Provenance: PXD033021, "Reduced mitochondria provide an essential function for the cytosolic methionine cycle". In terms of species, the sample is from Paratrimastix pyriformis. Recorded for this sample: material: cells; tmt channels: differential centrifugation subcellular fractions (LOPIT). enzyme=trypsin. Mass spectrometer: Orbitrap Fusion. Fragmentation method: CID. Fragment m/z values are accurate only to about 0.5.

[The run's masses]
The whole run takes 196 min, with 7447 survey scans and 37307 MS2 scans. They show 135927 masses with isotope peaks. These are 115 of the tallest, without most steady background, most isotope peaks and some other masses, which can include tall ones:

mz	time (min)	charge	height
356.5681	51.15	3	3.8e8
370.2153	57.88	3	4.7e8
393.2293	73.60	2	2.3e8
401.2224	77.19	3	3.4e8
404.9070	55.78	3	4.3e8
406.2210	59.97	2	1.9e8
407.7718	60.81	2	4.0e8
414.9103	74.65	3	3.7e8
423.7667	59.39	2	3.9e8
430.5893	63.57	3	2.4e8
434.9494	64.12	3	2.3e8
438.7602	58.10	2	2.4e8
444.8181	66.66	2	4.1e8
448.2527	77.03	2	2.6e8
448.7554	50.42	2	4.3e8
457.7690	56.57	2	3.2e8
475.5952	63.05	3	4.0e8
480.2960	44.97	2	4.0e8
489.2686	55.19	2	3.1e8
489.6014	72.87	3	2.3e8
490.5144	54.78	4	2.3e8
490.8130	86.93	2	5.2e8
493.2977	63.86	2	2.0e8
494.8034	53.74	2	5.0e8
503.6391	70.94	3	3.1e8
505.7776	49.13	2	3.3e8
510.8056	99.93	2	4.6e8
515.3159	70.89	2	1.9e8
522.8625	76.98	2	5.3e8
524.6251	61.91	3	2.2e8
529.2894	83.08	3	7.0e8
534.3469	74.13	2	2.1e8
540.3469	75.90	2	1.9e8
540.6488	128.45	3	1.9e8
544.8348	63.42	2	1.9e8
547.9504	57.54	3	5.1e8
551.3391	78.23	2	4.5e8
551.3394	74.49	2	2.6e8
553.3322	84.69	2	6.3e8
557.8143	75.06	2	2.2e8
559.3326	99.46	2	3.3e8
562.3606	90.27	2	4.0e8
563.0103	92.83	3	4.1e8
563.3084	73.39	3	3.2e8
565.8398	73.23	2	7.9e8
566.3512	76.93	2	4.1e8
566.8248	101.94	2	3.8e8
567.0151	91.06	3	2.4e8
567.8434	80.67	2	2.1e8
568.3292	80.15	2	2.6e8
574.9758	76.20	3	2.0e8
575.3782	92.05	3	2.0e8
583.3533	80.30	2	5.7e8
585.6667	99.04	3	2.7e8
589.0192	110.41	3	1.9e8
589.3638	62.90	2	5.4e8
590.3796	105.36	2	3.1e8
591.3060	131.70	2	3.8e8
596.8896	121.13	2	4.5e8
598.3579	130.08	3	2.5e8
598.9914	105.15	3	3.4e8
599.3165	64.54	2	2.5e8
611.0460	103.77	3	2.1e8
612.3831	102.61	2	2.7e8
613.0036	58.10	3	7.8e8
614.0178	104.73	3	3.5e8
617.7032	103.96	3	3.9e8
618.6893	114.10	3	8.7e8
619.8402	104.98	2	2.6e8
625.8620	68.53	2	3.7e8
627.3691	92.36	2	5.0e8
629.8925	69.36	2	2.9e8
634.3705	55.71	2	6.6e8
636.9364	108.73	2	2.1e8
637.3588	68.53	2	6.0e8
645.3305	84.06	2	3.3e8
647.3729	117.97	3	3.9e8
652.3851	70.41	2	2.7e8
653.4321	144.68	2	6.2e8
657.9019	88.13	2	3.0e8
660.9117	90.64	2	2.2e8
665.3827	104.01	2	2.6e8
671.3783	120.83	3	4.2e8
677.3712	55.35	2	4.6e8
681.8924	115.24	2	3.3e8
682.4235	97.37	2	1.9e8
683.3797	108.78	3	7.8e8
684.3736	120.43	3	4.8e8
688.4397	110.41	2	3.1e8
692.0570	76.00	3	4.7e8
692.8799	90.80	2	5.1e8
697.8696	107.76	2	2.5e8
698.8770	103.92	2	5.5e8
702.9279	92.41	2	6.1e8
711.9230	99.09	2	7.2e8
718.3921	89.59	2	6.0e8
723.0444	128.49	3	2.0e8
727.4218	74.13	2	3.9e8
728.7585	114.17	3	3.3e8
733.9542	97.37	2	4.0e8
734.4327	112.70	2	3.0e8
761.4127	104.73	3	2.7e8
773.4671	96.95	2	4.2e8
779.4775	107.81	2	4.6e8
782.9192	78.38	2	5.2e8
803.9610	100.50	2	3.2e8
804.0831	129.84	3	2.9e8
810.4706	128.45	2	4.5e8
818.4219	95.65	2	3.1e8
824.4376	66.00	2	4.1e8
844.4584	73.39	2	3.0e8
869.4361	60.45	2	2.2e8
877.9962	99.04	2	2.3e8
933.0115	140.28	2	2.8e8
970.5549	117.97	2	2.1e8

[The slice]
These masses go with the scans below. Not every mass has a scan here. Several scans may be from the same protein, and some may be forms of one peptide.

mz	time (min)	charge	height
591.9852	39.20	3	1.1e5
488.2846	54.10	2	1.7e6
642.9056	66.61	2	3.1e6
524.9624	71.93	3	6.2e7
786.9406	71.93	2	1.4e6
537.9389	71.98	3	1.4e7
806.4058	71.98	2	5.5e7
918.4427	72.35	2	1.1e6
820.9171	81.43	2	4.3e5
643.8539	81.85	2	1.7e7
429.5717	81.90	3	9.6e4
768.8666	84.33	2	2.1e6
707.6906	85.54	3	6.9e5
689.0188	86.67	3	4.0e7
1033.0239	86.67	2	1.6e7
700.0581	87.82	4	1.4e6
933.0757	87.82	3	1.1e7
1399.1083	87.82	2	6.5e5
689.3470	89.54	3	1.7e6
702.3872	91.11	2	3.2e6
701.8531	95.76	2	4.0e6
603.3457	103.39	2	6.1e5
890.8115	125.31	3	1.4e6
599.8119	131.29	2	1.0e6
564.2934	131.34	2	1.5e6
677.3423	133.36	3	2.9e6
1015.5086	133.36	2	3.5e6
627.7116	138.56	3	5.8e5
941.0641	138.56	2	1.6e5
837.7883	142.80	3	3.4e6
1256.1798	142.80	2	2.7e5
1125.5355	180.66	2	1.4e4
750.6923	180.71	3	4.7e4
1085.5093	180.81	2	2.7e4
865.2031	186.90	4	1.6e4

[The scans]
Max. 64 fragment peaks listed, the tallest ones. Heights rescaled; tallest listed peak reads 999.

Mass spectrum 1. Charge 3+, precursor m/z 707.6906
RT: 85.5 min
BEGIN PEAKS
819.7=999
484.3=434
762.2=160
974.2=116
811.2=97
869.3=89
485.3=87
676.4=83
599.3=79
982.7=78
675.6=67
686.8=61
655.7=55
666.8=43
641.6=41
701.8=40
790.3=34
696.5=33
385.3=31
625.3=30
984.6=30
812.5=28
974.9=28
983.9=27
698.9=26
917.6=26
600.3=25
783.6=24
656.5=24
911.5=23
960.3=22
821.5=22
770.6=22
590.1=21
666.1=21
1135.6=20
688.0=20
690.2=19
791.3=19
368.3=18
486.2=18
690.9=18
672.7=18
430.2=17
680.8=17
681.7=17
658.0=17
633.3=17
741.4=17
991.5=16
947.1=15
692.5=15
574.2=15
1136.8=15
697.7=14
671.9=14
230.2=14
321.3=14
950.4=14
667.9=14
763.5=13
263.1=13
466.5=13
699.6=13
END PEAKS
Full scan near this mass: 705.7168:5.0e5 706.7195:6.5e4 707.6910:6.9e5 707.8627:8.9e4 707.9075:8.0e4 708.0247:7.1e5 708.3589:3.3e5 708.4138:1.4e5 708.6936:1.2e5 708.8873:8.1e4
Ranking: {"[+229.1629]-ASWSENSYRPDDVPLR": "firm, 99%"}
Labelled peaks:
y3 385.3
y4 484.3
y4 isotope 485.3
y5 599.3
y5 isotope 600.3
b9++ 655.7
precursor-H2O+++ 701.8
b11++ 762.2
b5 790.3
b5 isotope 791.3
y7 811.2
b12++ 819.7
b13++ 869.3
b14++ 917.6
b15++ 974.2

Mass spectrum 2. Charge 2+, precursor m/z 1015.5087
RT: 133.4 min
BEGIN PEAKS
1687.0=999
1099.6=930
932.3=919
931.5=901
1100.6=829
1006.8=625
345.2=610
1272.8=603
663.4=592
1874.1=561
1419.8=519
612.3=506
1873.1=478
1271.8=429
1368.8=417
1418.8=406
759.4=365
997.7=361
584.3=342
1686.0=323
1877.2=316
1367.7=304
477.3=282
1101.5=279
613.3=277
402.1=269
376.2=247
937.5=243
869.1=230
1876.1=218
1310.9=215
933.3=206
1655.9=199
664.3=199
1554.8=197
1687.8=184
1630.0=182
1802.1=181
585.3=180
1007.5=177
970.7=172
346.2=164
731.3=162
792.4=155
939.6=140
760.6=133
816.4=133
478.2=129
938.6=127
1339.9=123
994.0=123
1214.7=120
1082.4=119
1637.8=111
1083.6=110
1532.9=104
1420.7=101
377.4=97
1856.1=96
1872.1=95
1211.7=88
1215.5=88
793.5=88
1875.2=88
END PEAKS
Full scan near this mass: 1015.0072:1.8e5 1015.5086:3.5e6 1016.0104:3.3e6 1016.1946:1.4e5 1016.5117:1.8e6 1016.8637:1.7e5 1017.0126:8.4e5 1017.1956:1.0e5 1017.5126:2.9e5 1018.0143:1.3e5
Ranking: {"[+229.1629]-DGPIFGDC[+57.0215]FEWTK[+229.1629]": "firm, 99%"}
Labelled peaks:
b1 345.2
y1 376.2
b2 402.1
y2 477.3
a4 584.3
b4 612.3
y3 663.4
y3 isotope 664.3
a5 731.3
b5 759.4
y4 792.4
y4 isotope 793.5
b6 816.4
b7 931.5
y5 939.6
precursor-H2O++ 1006.8
y6 1099.6
y7 1214.7
y7 isotope 1215.5
y8 1271.8
b10 1367.7
y9 1418.8
y12 1686.0

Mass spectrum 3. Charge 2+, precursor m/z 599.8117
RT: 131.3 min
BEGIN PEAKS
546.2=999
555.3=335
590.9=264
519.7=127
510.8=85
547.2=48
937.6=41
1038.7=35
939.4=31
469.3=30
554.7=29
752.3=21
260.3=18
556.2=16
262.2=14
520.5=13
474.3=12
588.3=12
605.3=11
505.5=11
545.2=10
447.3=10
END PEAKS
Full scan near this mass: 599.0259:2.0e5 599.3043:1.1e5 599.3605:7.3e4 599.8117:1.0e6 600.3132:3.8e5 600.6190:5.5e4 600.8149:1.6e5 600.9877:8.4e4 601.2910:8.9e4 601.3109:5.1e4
Ranking: {"[+229.1629]-MIMFGGATAA": "good, 90%"}
Labelled peaks:
y3 262.2
b2 474.3
precursor-H2O++ 590.9
b4 752.3
b7 937.6
b8 1038.7

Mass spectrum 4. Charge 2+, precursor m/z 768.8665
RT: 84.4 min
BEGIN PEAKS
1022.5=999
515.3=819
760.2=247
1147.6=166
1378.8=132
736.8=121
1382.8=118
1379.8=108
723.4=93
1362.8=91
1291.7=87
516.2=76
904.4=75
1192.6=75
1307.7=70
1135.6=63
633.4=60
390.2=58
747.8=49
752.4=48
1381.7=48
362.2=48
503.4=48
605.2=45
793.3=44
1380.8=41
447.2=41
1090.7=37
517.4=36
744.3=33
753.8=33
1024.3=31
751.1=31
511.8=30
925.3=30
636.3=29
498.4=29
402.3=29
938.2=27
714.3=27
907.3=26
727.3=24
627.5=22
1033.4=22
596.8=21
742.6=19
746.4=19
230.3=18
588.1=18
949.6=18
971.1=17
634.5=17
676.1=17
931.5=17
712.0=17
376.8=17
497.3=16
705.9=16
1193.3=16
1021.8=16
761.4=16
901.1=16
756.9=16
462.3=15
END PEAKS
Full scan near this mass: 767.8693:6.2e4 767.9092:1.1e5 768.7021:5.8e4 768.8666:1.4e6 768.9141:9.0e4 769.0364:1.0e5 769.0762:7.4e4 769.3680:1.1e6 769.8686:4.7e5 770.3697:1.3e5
Ranking: {"[+229.1629]-C[+57.0215]GWC[+57.0215]NDLGVAR": "firm, 99%"}
Labelled peaks:
a1 362.2
b1 390.2
y4 402.3
b2 447.2
y5-NH3 498.4
y5 515.3
y5 isotope 516.2
a3 605.2
b3 633.4
b3 isotope 634.5
y7 744.3
precursor-H2O++ 760.2
b4 793.3
y8 904.4
b5 907.3
b6 1022.5
y9 1090.7
b7 1135.6
y10 1147.6
b8 1192.6
b9 1291.7
b10 1362.8

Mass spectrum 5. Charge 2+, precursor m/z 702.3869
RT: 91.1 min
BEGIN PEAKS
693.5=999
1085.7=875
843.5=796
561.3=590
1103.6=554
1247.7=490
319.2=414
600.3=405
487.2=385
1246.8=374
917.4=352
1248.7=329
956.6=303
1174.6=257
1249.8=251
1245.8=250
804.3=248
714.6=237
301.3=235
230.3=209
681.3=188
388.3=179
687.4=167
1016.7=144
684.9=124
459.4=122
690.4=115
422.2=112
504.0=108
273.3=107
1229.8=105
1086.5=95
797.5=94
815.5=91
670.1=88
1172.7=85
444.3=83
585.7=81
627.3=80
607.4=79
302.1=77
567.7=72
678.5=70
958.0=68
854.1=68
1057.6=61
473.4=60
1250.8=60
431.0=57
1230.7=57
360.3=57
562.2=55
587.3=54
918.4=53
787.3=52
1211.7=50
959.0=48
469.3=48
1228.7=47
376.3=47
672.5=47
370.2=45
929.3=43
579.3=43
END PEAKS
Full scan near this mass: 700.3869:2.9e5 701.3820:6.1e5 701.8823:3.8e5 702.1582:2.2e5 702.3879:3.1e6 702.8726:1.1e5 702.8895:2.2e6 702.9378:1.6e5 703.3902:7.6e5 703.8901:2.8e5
Ranking: {"[+229.1629]-ASVINELESGR": "firm, 99%"}
Labelled peaks:
a1 273.3
b1 301.3
y3 319.2
a2 360.3
b2-H2O 370.2
b2 388.3
a3 459.4
b3-H2O 469.3
b3 487.2
y5 561.3
y5 isotope 562.2
b4 600.3
y6-H2O 672.5
y6 690.4
precursor-H2O++ 693.5
b5 714.6
y7-NH3 787.3
y7 804.3
a6 815.5
b6 843.5
y8 917.4
y8 isotope 918.4
b7 956.6
y9 1016.7
a8 1057.6
b8 1085.7
b8 isotope 1086.5
y10 1103.6
b9 1172.7
b10-H2O 1211.7
b10 1229.8
b10 isotope 1230.7

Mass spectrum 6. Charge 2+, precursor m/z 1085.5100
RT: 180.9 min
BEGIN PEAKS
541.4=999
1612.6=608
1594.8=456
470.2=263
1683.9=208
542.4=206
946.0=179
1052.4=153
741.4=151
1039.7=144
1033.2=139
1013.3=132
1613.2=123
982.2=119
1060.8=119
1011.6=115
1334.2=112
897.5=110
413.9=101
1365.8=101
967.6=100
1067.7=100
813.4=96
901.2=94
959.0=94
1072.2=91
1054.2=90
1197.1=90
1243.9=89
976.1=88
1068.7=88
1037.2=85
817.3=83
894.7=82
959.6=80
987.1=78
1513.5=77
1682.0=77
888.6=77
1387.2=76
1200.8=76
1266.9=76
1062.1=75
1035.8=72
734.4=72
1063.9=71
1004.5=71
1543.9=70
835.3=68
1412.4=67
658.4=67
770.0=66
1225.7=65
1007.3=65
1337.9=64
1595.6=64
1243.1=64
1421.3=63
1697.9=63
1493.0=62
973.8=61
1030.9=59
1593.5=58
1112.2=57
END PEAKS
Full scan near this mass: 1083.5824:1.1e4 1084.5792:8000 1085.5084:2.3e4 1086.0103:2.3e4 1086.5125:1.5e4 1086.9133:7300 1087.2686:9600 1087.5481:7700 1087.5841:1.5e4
Ranking: not identified

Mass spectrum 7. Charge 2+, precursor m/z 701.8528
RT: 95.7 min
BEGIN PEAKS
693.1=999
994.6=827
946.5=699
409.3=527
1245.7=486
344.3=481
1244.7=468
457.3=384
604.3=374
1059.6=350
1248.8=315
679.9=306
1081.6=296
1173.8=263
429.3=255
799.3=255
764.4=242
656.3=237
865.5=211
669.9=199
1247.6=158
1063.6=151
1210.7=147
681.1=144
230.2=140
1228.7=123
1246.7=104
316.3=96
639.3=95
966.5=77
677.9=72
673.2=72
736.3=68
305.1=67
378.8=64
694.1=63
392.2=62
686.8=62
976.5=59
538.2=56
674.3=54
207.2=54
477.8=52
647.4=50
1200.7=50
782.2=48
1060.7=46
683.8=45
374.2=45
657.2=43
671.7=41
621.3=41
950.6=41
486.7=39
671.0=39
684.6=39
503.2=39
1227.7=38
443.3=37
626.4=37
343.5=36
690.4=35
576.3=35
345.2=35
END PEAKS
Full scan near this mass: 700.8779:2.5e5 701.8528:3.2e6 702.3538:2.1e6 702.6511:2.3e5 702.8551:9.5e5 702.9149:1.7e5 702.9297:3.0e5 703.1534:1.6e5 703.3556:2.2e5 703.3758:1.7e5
Ranking: {"[+229.1629]-NIFC[+57.0215]TESFR": "firm, 99%"}
Labelled peaks:
y2-NH3 305.1
a1 316.3
b1 344.3
y3-NH3 392.2
y3 409.3
a2 429.3
b2 457.3
b3 604.3
y5-H2O 621.3
y5 639.3
precursor-H2O++ 693.1
b4 764.4
y6 799.3
b5 865.5
y7 946.5
a6 966.5
b6-H2O 976.5
b6 994.6
y8 1059.6
y8 isotope 1060.7
b7-H2O 1063.6
b7 1081.6
a8 1200.7
b8-H2O 1210.7
b8 1228.7

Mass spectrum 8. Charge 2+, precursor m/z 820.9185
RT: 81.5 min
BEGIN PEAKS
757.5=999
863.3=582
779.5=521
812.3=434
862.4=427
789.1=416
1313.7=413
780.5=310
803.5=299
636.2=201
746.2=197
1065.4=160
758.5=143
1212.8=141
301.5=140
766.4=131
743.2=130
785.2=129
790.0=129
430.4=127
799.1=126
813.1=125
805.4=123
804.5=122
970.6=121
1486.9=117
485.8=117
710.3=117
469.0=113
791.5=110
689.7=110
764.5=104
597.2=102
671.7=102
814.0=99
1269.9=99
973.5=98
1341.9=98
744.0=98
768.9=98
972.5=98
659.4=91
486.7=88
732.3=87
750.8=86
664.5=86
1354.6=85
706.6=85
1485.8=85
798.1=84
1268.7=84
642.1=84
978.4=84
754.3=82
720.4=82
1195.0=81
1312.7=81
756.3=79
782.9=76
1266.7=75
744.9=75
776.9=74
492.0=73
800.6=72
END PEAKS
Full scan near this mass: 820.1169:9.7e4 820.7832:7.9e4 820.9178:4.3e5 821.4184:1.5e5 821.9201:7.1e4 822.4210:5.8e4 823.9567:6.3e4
Ranking: {"[+229.1629]-VTFSDGC[+57.0215]SQAALR": "tentative, 45%"}
Labelled peaks:
a1 301.5
y4 or b2 430.4
b4 664.5
b5 779.5
b5 isotope 780.5
y7 805.4
precursor-H2O++ 812.3
y8 862.4
b7-H2O 978.4
b8-H2O 1065.4
y12 1312.7

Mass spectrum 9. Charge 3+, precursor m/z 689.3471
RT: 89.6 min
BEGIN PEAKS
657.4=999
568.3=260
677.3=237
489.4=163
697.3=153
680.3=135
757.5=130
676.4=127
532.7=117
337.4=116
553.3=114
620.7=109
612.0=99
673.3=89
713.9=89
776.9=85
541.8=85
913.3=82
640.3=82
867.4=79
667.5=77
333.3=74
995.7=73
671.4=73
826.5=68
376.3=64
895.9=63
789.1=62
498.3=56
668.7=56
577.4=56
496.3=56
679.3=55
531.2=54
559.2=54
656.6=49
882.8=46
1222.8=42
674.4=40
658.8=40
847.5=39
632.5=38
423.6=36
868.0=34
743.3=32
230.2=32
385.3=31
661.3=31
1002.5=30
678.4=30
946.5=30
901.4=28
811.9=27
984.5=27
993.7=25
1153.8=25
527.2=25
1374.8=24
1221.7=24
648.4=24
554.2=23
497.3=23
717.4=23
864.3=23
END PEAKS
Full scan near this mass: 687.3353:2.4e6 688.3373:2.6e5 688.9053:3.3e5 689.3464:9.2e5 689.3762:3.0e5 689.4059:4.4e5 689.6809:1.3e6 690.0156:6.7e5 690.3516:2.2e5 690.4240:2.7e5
Ranking: {"[+229.1629]-TLSYSTLSASQ[+0.9840]GSGYGTR": "firm, 99%"}
Labelled peaks:
y3 333.3
y4 496.3
y4 isotope 497.3
b3 531.2
b8++ 541.8
y5 553.3
y5 isotope 554.2
b9-H2O++ 568.3
b9++ 577.4
b10-H2O++ 612.0
b10++ 620.7
y6 640.3
b4-H2O or b11-H2O++ 676.4
y7-H2O 679.3
y7-NH3 680.3
y7 697.3
b12++ 713.9
b13++ 757.5
b14-H2O++ 776.9
y16++ 811.9
y8 826.5
b16++ 895.9
y9 913.3
b17++ 946.5
y10 984.5
b7 995.7
b9 1153.8

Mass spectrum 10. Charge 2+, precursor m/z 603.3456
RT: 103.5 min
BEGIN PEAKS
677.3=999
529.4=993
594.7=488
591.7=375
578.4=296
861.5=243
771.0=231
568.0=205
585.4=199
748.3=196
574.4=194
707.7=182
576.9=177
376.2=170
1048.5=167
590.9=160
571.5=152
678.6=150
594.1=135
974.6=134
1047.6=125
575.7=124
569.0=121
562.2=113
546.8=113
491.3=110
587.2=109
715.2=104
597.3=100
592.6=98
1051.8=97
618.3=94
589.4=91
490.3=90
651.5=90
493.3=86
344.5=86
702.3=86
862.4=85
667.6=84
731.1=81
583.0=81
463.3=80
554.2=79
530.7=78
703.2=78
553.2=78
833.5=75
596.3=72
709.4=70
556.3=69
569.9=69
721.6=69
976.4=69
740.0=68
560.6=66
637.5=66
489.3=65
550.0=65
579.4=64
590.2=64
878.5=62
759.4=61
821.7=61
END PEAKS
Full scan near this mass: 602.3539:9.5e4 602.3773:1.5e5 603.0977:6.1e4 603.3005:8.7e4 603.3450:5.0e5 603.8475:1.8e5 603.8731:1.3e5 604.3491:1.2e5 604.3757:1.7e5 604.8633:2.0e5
Ranking: {"[+229.1629]-NFADALIGR": "firm, 99%"}
Labelled peaks:
a2 463.3
b2 491.3
y5 529.4
b3 562.2
precursor-H2O++ 594.7
b4 677.3
b5 748.3
a6 833.5
b6 861.5
b7 974.6

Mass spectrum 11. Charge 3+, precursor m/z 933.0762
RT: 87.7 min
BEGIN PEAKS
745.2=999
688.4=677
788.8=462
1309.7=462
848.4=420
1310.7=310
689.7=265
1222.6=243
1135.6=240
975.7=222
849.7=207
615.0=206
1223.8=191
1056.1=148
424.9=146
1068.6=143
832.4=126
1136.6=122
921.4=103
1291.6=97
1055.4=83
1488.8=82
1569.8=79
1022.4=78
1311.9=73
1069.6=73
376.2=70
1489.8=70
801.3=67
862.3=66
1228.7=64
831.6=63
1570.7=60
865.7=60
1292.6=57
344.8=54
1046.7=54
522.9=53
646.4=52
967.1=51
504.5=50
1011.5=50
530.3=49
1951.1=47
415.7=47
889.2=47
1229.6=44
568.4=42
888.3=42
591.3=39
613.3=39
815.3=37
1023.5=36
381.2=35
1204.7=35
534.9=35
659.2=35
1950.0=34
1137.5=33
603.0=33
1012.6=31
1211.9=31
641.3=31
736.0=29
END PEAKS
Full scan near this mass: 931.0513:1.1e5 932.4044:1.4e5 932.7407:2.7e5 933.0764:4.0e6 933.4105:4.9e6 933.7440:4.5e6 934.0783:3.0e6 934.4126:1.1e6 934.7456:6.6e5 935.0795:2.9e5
Ranking: {"[+229.1629]-NADC[+57.0215]GDC[+57.0215]LSSPYC[+57.0215]GYC[+57.0215]PSQK[+229.1629]": "firm, 99%"}
Labelled peaks:
y4++ 344.8
y5++ 424.9
y2 504.5
b3 530.3
y7++ 534.9
y3 591.3
y8++ 615.0
b10-H2O++ 646.4
y4 688.4
y10-H2O++ 736.0
y10++ 745.2
y11++ 788.8
y5-NH3 831.6
y12++ 832.4
y5 848.4
b6 862.3
b13++ 865.7
b15++ 975.7
y6 1011.5
y6 isotope 1012.6
b7 1022.4
b7 isotope 1023.5
b16++ 1055.4
y7 1068.6
y7 isotope 1069.6
b8 1135.6
b8 isotope 1136.6
b9-H2O 1204.7
b9 1222.6
y8 1228.7
y8 isotope 1229.6
b10-H2O 1291.6
b10 1309.7
b10 isotope 1310.7
y10 1488.8
y10 isotope 1489.8
b12 1569.8
b12 isotope 1570.7
b15 1950.0
b15 isotope 1951.1

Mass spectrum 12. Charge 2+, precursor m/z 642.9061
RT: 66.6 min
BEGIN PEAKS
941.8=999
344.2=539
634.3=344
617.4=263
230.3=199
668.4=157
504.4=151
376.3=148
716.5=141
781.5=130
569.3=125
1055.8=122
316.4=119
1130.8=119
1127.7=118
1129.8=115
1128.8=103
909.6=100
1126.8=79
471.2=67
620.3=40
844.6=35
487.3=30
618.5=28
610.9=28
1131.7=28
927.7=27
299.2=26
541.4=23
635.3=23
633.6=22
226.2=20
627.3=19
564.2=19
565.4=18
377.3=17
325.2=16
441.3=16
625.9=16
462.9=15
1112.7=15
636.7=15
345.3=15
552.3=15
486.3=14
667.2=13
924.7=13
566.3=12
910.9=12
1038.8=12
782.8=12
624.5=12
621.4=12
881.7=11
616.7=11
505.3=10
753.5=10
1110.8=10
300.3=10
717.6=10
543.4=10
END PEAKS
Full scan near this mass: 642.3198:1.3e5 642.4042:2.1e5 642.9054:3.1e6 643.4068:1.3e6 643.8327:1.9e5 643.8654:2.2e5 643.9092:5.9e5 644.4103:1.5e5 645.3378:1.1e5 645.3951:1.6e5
Ranking: {"[+229.1629]-NPQVLQK[+229.1629]": "firm, 99%"}
Labelled peaks:
a1 316.4
b1 344.2
y1 376.3
y1 isotope 377.3
y6++ 471.2
y2-NH3 487.3
y2 504.4
y2 isotope 505.3
a3 541.4
b3 569.3
y3 617.4
y3 isotope 618.5
precursor-H2O++ 634.3
b4 668.4
y4 716.5
y4 isotope 717.6
b5 781.5
y5 844.6
b6 909.6
y6 941.8

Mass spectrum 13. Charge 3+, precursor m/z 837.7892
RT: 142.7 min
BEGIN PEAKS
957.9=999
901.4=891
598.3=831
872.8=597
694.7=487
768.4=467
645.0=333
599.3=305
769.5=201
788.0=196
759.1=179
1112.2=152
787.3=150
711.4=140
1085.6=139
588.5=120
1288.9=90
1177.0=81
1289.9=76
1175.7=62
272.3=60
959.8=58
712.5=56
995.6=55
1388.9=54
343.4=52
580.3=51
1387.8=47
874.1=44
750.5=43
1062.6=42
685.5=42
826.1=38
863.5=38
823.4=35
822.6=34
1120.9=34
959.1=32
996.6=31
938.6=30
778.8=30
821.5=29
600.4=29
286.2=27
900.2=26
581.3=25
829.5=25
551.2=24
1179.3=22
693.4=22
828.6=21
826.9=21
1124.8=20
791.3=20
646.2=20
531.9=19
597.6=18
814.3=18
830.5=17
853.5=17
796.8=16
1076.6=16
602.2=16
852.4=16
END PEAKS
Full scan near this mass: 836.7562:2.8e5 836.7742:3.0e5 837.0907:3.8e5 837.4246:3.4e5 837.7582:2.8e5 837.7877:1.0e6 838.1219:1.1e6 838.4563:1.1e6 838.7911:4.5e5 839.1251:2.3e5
Ranking: {"[+229.1629]-TGTLTDDELLVEGVAGLPGTAPR": "firm, 99%"}
Labelled peaks:
y2 272.3
y3 343.4
y6-H2O 580.3
b9++ 588.5
y6 598.3
y6 isotope 599.3
b10++ 645.0
y7-H2O 693.4
b11++ 694.7
y7 711.4
y7 isotope 712.5
b12++ 759.1
y8 768.4
y8 isotope 769.5
b13++ 787.3
y9-H2O 821.5
b15-H2O++ 863.5
b15++ 872.8
b16++ 901.4
y10 938.6
b17++ 957.9
y11 995.6
y11 isotope 996.6
b21++ 1120.9
y12 1124.8
b9 1175.7
b10 1288.9
b10 isotope 1289.9
b11 1387.8

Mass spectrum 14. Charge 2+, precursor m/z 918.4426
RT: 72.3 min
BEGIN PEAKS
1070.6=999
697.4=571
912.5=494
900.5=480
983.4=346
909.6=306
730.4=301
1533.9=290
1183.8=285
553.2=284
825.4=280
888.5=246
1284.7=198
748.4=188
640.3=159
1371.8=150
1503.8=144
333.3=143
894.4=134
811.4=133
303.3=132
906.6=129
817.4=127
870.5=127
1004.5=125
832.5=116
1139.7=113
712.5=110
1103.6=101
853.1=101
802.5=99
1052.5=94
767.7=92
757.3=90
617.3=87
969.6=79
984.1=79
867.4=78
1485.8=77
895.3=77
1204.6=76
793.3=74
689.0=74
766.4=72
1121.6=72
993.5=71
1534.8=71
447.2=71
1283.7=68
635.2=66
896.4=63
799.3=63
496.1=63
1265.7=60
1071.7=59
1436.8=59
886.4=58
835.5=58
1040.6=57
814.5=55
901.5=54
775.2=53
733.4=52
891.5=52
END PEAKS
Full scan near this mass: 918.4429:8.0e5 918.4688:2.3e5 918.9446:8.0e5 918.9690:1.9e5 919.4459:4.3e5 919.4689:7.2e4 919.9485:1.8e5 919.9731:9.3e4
Relative to scan 9, this peptide measures about 230.15 Da lighter. The peaks in common include that scan's y3, y5, y6, y7 and y16++.
Ranking: {"TLSYSTLSASQGSGYGTR": "firm, 99%"}
Labelled peaks:
y3 333.3
b4-H2O 447.2
y5 553.2
b6-H2O 635.2
y6 640.3
y7 697.4
b7-H2O 748.4
b7 766.4
y16-H2O++ 802.5
y16++ 811.4
y8 825.4
b8-H2O 835.5
y9-H2O 894.4
y9-H2O isotope 895.3
b9-H2O 906.6
precursor-H2O++ 909.6
y9 912.5
y10 983.4
b10-H2O 993.5
y11-H2O 1052.5
y11 1070.6
y11 isotope 1071.7
b11-H2O 1121.6
b11 1139.7
y12 1183.8
b13-H2O 1265.7
b13 1283.7
y13 1284.7
y14 1371.8
b15-H2O 1485.8
b15 1503.8

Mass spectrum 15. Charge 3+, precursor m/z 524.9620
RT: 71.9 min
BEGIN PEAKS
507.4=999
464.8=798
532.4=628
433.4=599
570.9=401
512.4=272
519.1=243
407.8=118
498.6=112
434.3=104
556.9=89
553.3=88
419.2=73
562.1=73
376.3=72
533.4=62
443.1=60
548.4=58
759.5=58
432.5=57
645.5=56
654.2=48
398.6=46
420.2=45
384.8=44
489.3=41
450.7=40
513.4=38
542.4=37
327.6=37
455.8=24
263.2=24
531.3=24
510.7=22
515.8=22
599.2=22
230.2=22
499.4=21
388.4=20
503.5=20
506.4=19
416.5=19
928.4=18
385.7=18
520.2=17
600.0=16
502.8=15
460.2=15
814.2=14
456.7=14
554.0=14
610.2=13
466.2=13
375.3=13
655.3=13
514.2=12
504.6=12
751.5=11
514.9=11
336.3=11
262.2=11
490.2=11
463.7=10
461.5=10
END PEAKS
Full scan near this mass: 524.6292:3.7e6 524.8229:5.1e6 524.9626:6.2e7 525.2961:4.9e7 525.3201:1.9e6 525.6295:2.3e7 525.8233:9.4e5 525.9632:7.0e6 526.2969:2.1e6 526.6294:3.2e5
Ranking: {"[+229.1629]-WHTC[+57.0215]NIVGK[+229.1629]": "firm, 99%"}
Labelled peaks:
b3++ 327.6
y1 376.3
b4-H2O++ 398.6
b4++ 407.8
y2 433.4
y2 isotope 434.3
b5++ 464.8
y7++ 510.7
b6-H2O++ 512.4
precursor-H2O+++ 519.1
y3 532.4
y3 isotope 533.4
b2 553.3
b7++ 570.9
y4 645.5
b3 654.2
b3 isotope 655.3
y5 759.5

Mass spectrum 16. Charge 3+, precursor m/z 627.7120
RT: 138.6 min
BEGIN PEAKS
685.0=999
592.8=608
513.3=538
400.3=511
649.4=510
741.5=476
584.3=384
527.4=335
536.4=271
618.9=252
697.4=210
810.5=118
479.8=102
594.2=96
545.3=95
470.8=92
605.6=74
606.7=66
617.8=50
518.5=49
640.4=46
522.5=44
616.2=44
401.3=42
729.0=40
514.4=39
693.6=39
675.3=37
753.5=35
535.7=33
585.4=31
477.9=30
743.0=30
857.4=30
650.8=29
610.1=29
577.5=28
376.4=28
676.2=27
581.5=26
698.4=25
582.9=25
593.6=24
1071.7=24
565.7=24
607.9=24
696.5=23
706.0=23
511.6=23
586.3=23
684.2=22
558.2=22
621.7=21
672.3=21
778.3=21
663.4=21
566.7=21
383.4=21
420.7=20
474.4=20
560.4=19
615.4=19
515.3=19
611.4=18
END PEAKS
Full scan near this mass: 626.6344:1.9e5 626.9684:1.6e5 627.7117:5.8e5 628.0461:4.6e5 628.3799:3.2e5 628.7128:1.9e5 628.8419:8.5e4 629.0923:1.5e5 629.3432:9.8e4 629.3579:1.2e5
Ranking: {"[+229.1629]-MIAPSQTLLLALPQR": "firm, 99%"}
Labelled peaks:
y3 400.3
y3 isotope 401.3
b7-H2O++ 470.8
b2 474.4
b7++ 479.8
y4 513.3
y4 isotope 514.4
b8-H2O++ or b3-H2O 527.4
b8++ 536.4
b3 545.3
y5 584.3
y5 isotope 585.4
b9++ 592.8
b10++ 649.4
b11++ 685.0
y6 697.4
y6 isotope 698.4
b12++ 741.5
y7 810.5
b6 857.4
b8 1071.7

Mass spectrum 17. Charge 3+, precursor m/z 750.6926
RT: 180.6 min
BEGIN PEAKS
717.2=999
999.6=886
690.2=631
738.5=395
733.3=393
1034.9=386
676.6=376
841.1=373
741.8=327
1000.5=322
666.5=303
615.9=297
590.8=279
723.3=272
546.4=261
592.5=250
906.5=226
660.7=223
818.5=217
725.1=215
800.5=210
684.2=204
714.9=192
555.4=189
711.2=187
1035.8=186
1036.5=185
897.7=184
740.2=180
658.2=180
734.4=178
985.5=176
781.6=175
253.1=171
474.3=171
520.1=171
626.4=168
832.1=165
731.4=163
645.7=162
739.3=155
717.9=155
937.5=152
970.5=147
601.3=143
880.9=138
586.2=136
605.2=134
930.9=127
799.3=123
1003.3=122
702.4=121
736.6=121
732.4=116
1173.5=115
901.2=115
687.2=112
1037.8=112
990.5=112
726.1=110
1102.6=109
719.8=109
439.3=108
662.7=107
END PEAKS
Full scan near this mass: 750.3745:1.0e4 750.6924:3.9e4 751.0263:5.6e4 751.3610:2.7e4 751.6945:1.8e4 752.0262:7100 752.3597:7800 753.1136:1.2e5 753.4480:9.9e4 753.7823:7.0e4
Ranking: {"[+229.1629]-MIMFGGATAAATVNDMWAY": "good, 90%"}
Labelled peaks:
y2 253.1
y3 439.3
b2 474.3
b9-H2O++ 546.4
b9++ 555.4
b10++ 590.8
b3 605.2
b11++ 626.4
b12++ 676.6
y6 799.3
b15-H2O++ 832.1
b15++ 841.1
b16-H2O++ 897.7
b16++ 906.5
b7 937.5
y8 or b17++ 999.6
b18++ 1034.9

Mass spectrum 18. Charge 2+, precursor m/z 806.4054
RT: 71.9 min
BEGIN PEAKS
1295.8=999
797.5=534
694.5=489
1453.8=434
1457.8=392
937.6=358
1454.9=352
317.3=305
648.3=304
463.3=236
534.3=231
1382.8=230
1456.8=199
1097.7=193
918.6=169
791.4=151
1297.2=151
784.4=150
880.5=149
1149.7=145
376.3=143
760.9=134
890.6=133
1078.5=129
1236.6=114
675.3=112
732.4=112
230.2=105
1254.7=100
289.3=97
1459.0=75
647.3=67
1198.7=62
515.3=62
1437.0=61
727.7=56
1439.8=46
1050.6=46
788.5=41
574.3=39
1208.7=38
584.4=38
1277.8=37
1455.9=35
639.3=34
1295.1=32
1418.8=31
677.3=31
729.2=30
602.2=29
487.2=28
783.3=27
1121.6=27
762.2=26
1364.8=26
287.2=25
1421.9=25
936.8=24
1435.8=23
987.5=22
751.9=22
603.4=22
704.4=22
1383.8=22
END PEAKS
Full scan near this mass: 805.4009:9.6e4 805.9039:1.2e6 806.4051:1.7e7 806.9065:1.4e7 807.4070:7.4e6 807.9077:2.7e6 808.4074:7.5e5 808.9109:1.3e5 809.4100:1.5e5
Ranking: {"[+229.1629]-SPTC[+57.0215]GWC[+57.0215]ASK[+229.1629]": "firm, 99%"}
Labelled peaks:
a1 289.3
b1 317.3
y1 376.3
y2 463.3
a3 487.2
b3 515.3
y3 534.3
y9++ 648.3
b4 675.3
y4-NH3 677.3
y4 694.5
a5 704.4
b5 732.4
precursor-H2O++ 797.5
y5 880.5
a6 890.6
b6 918.6
y6 937.6
a7 1050.6
b7 1078.5
y7 1097.7
a8 1121.6
b8 1149.7
y8 1198.7
a9 1208.7
b9 1236.6
y9-H2O 1277.8
y9 1295.8

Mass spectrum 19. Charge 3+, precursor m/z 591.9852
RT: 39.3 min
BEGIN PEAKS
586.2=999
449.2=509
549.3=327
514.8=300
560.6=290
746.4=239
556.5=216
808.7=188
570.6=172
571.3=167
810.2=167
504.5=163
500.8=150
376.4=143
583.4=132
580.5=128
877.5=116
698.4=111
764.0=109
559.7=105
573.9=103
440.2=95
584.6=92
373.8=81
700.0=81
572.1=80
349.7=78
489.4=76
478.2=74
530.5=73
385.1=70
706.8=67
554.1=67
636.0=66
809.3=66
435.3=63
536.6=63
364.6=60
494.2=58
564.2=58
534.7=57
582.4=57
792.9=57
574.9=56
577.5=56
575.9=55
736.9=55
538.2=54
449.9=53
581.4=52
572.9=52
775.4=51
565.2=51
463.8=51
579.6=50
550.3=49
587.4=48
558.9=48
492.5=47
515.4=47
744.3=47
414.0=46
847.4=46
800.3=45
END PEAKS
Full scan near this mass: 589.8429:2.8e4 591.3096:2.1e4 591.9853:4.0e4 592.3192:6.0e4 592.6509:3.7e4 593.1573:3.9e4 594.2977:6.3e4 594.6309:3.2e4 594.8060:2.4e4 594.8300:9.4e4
Ranking: {"[+229.1629]-HHGHAQMC[+57.0215]PLK[+229.1629]": "firm, 99%"}
Labelled peaks:
y4++ 373.8
y1 376.4
b6-H2O++ 440.2
b6++ 449.2
y2 489.4
b2 504.5
b7++ 514.8
b4 698.4
b10++ 700.0
y4 746.4
y5 877.5

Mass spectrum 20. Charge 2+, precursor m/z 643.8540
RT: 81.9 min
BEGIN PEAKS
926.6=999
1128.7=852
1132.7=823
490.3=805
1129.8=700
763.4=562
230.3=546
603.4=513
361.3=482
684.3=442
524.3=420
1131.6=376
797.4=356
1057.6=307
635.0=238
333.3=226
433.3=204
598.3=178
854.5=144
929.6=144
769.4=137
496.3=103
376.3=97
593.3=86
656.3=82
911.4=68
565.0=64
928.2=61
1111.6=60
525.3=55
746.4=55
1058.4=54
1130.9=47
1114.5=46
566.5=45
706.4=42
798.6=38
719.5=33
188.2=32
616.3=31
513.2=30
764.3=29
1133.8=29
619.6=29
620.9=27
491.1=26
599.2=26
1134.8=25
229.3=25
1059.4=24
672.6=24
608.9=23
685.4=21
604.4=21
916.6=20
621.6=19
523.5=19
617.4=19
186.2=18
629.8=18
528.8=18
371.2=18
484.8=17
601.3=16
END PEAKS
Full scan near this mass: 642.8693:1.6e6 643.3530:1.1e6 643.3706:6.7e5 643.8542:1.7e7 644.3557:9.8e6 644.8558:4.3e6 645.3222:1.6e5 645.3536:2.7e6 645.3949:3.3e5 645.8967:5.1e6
Ranking: {"[+229.1629]-MYC[+57.0215]LGGK[+229.1629]": "firm, 99%"}
Labelled peaks:
a1 333.3
b1 361.3
y1 376.3
y2 433.3
y3 490.3
y3 isotope 491.1
a2 496.3
b2 524.3
b2 isotope 525.3
y4 603.4
y4 isotope 604.4
precursor-H2O++ 635.0
a3 656.3
b3 684.3
b3 isotope 685.4
y5-NH3 746.4
y5 763.4
y5 isotope 764.3
a4 769.4
b4 797.4
b5 854.5
b6 911.4
y6 926.6

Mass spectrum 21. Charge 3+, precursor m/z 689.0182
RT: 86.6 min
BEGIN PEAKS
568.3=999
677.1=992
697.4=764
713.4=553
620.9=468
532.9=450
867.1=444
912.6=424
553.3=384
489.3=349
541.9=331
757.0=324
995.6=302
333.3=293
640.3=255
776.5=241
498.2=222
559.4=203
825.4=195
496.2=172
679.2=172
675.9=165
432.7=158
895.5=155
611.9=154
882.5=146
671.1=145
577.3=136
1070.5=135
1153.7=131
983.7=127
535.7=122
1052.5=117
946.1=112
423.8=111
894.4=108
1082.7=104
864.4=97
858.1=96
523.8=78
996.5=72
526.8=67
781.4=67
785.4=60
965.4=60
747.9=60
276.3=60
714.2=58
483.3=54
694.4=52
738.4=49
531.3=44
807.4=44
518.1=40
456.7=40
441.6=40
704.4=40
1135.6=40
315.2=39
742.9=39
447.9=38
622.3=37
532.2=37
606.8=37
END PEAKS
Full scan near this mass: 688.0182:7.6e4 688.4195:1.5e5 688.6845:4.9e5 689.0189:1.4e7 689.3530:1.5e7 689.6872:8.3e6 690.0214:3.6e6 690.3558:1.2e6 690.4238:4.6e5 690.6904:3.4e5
Against scan 14, this peptide measures about 229.16 Da heavier. Shared peaks include scan 14's y3, y5, y6, y7, y8, y9, y10 and y11. Shifted by that mass: that scan's b7 to 995.6.
Ranking: {"[+229.1629]-TLSYSTLSASQGSGYGTR": "firm, 99%"}
Labelled peaks:
y2 276.3
y3-H2O 315.2
y3 333.3
y9++ 456.7
y10-H2O++ 483.3
y4 496.2
y11-H2O++ 526.8
b3 531.3
y11++ 535.7
y5 553.3
b9-H2O++ 568.3
b9++ 577.3
b10-H2O++ 611.9
b10++ 620.9
y6-H2O 622.3
y6 640.3
b11-H2O++ 675.9
b4 694.4
y7 697.4
b12-H2O++ 704.4
b12++ 713.4
b13++ 757.0
b14-H2O++ 776.5
b5 781.4
b14++ 785.4
y8-H2O 807.4
y8 825.4
b15-H2O++ 858.1
b6-H2O 864.4
b15++ 867.1
b6 882.5
b16++ or y9-NH3 895.5
y9 912.6
b17++ 946.1
y10-H2O 965.4
y10 983.7
b7 995.6
b7 isotope 996.5
y11-H2O 1052.5
y11 1070.5
b8 1082.7
b9-H2O 1135.6
b9 1153.7

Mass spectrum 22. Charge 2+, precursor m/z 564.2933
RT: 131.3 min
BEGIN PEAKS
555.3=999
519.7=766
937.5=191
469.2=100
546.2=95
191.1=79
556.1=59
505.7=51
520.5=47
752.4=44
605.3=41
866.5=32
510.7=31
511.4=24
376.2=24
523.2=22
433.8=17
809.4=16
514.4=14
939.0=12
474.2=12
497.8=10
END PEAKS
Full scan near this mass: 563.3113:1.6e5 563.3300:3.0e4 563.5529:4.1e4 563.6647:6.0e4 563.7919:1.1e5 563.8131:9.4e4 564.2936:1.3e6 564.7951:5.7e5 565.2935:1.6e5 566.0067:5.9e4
Relative to scan 3, the neutral mass is about 71.04 Da lighter. The peaks in common include scan 3's b2, b4 and b7. Moved by the same mass: scan 3's y3 to 191.1 (y2 here).
Ranking: {"[+229.1629]-MIMFGGATA": "firm, 99%"}
Labelled peaks:
y2 191.1
y5 376.2
b2 474.2
y6 523.2
precursor-H2O++ 555.3
b3 605.3
b4 752.4
b5 809.4
b6 866.5
b7 937.5

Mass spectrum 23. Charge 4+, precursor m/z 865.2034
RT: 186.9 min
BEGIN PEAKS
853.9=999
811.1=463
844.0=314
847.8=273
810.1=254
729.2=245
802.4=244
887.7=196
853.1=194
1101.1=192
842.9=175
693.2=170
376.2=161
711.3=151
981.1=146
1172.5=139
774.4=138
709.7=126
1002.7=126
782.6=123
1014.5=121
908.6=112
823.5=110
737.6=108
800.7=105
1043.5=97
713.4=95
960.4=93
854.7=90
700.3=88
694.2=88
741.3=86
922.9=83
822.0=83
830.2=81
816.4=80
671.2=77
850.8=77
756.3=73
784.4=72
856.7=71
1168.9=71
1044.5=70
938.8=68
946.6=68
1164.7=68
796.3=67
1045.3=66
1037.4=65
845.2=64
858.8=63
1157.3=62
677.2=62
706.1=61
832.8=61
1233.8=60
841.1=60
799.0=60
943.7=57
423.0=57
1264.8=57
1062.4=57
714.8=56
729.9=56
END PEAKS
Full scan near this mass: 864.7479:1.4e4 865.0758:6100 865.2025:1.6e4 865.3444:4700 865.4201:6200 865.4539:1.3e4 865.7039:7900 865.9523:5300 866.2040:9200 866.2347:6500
Ranking: {"[+229.1629]-ATEDGAPALMQAAWMGLTNLAALSPENQK[+229.1629]": "good, 90%"}
Labelled peaks:
y1 376.2
b6-H2O 756.3
b6 774.4
b14++ 822.0
y14++ 842.9
b15++ 887.7
y15++ 908.6
b21++ 1172.5

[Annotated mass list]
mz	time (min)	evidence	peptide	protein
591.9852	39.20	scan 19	[+229.1629]-HHGHAQMC[+57.0215]PLK[+229.1629]	Ion-transporting P-type ATPase (A0ABQ8UL26)
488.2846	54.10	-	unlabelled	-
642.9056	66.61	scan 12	[+229.1629]-NPQVLQK[+229.1629]	Transcription factor MBF1 (A0ABQ8UAS5)
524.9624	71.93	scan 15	[+229.1629]-WHTC[+57.0215]NIVGK[+229.1629]	CRE-TAG-53 protein (A0ABQ8UND7)
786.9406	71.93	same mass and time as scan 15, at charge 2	[+229.1629]-WHTC[+57.0215]NIVGK[+229.1629]	CRE-TAG-53 protein (A0ABQ8UND7)
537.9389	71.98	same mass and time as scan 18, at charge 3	[+229.1629]-SPTC[+57.0215]GWC[+57.0215]ASK[+229.1629]	CRE-TAG-53 protein (A0ABQ8UND7)
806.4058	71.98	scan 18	[+229.1629]-SPTC[+57.0215]GWC[+57.0215]ASK[+229.1629]	CRE-TAG-53 protein (A0ABQ8UND7)
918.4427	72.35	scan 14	TLSYSTLSASQGSGYGTR	CRE-TAG-53 protein (A0ABQ8UND7)
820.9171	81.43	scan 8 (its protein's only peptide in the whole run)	[+229.1629]-VTFSDGC[+57.0215]SQAALR (only a guess)	Uncharacterized protein (A0ABQ8UDI5), if the peptide is right (rests on one peptide)
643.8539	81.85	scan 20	[+229.1629]-MYC[+57.0215]LGGK[+229.1629]	CRE-TAG-53 protein (A0ABQ8UND7)
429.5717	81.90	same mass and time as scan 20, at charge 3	[+229.1629]-MYC[+57.0215]LGGK[+229.1629]	CRE-TAG-53 protein (A0ABQ8UND7)
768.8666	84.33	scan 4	[+229.1629]-C[+57.0215]GWC[+57.0215]NDLGVAR	CRE-TAG-53 protein (A0ABQ8UND7)
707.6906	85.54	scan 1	[+229.1629]-ASWSENSYRPDDVPLR	CRE-TAG-53 protein (A0ABQ8UND7)
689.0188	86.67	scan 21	[+229.1629]-TLSYSTLSASQGSGYGTR	CRE-TAG-53 protein (A0ABQ8UND7)
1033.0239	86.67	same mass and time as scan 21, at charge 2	[+229.1629]-TLSYSTLSASQGSGYGTR	CRE-TAG-53 protein (A0ABQ8UND7)
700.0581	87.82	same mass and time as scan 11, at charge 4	[+229.1629]-NADC[+57.0215]GDC[+57.0215]LSSPYC[+57.0215]GYC[+57.0215]PSQK[+229.1629]	CRE-TAG-53 protein (A0ABQ8UND7)
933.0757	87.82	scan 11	[+229.1629]-NADC[+57.0215]GDC[+57.0215]LSSPYC[+57.0215]GYC[+57.0215]PSQK[+229.1629]	CRE-TAG-53 protein (A0ABQ8UND7)
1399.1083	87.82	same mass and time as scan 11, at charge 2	[+229.1629]-NADC[+57.0215]GDC[+57.0215]LSSPYC[+57.0215]GYC[+57.0215]PSQK[+229.1629]	CRE-TAG-53 protein (A0ABQ8UND7)
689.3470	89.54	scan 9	[+229.1629]-TLSYSTLSASQ[+0.9840]GSGYGTR	CRE-TAG-53 protein (A0ABQ8UND7)
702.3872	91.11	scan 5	[+229.1629]-ASVINELESGR	Transcription factor MBF1 (A0ABQ8UAS5)
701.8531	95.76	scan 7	[+229.1629]-NIFC[+57.0215]TESFR	Ion-transporting P-type ATPase (A0ABQ8UL26)
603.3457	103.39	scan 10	[+229.1629]-NFADALIGR	Ion-transporting P-type ATPase (A0ABQ8UL26)
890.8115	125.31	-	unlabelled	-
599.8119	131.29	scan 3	[+229.1629]-MIMFGGATAA	CRE-TAG-53 protein (A0ABQ8UND7)
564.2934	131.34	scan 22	[+229.1629]-MIMFGGATA	CRE-TAG-53 protein (A0ABQ8UND7)
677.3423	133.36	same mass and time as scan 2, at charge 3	[+229.1629]-DGPIFGDC[+57.0215]FEWTK[+229.1629]	CRE-TAG-53 protein (A0ABQ8UND7)
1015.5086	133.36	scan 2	[+229.1629]-DGPIFGDC[+57.0215]FEWTK[+229.1629]	CRE-TAG-53 protein (A0ABQ8UND7)
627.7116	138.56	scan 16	[+229.1629]-MIAPSQTLLLALPQR	Ion-transporting P-type ATPase (A0ABQ8UL26)
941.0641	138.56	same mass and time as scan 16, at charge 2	[+229.1629]-MIAPSQTLLLALPQR	Ion-transporting P-type ATPase (A0ABQ8UL26)
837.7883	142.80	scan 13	[+229.1629]-TGTLTDDELLVEGVAGLPGTAPR	Ion-transporting P-type ATPase (A0ABQ8UL26)
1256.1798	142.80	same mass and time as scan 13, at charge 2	[+229.1629]-TGTLTDDELLVEGVAGLPGTAPR	Ion-transporting P-type ATPase (A0ABQ8UL26)
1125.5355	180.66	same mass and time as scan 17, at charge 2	[+229.1629]-MIMFGGATAAATVNDMWAY	CRE-TAG-53 protein (A0ABQ8UND7)
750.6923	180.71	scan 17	[+229.1629]-MIMFGGATAAATVNDMWAY	CRE-TAG-53 protein (A0ABQ8UND7)
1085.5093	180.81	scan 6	unlabelled	-
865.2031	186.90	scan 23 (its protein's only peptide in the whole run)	[+229.1629]-ATEDGAPALMQAAWMGLTNLAALSPENQK[+229.1629]	RING-type domain-containing protein (A0ABQ8UUT3) (rests on one peptide)

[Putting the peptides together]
- Scans 1, 2, 3, 4, 9, 11, 14, 15, 17, 18, 20, 21 and 22: 11 peptides of CRE-TAG-53 protein (PAPYR_2922, A0ABQ8UND7). These scans cover residues 95-103, 106-112, 157-175, 242-257, 355-364, 428-440, 451-470, 570-580 and 648-665 of its 665 residues.
- Scans 5 and 12: 2 peptides of Transcription factor MBF1 (PAPYR_9064, A0ABQ8UAS5). These scans cover residues 121-131 and 135-141 of its 154 residues.
- Scans 7, 10, 13, 16 and 19: 5 peptides of Ion-transporting P-type ATPase (PAPYR_4941, A0ABQ8UL26). These scans cover residues 60-70, 481-489, 504-526, 735-749 and 2532-2540 of its 3622 residues.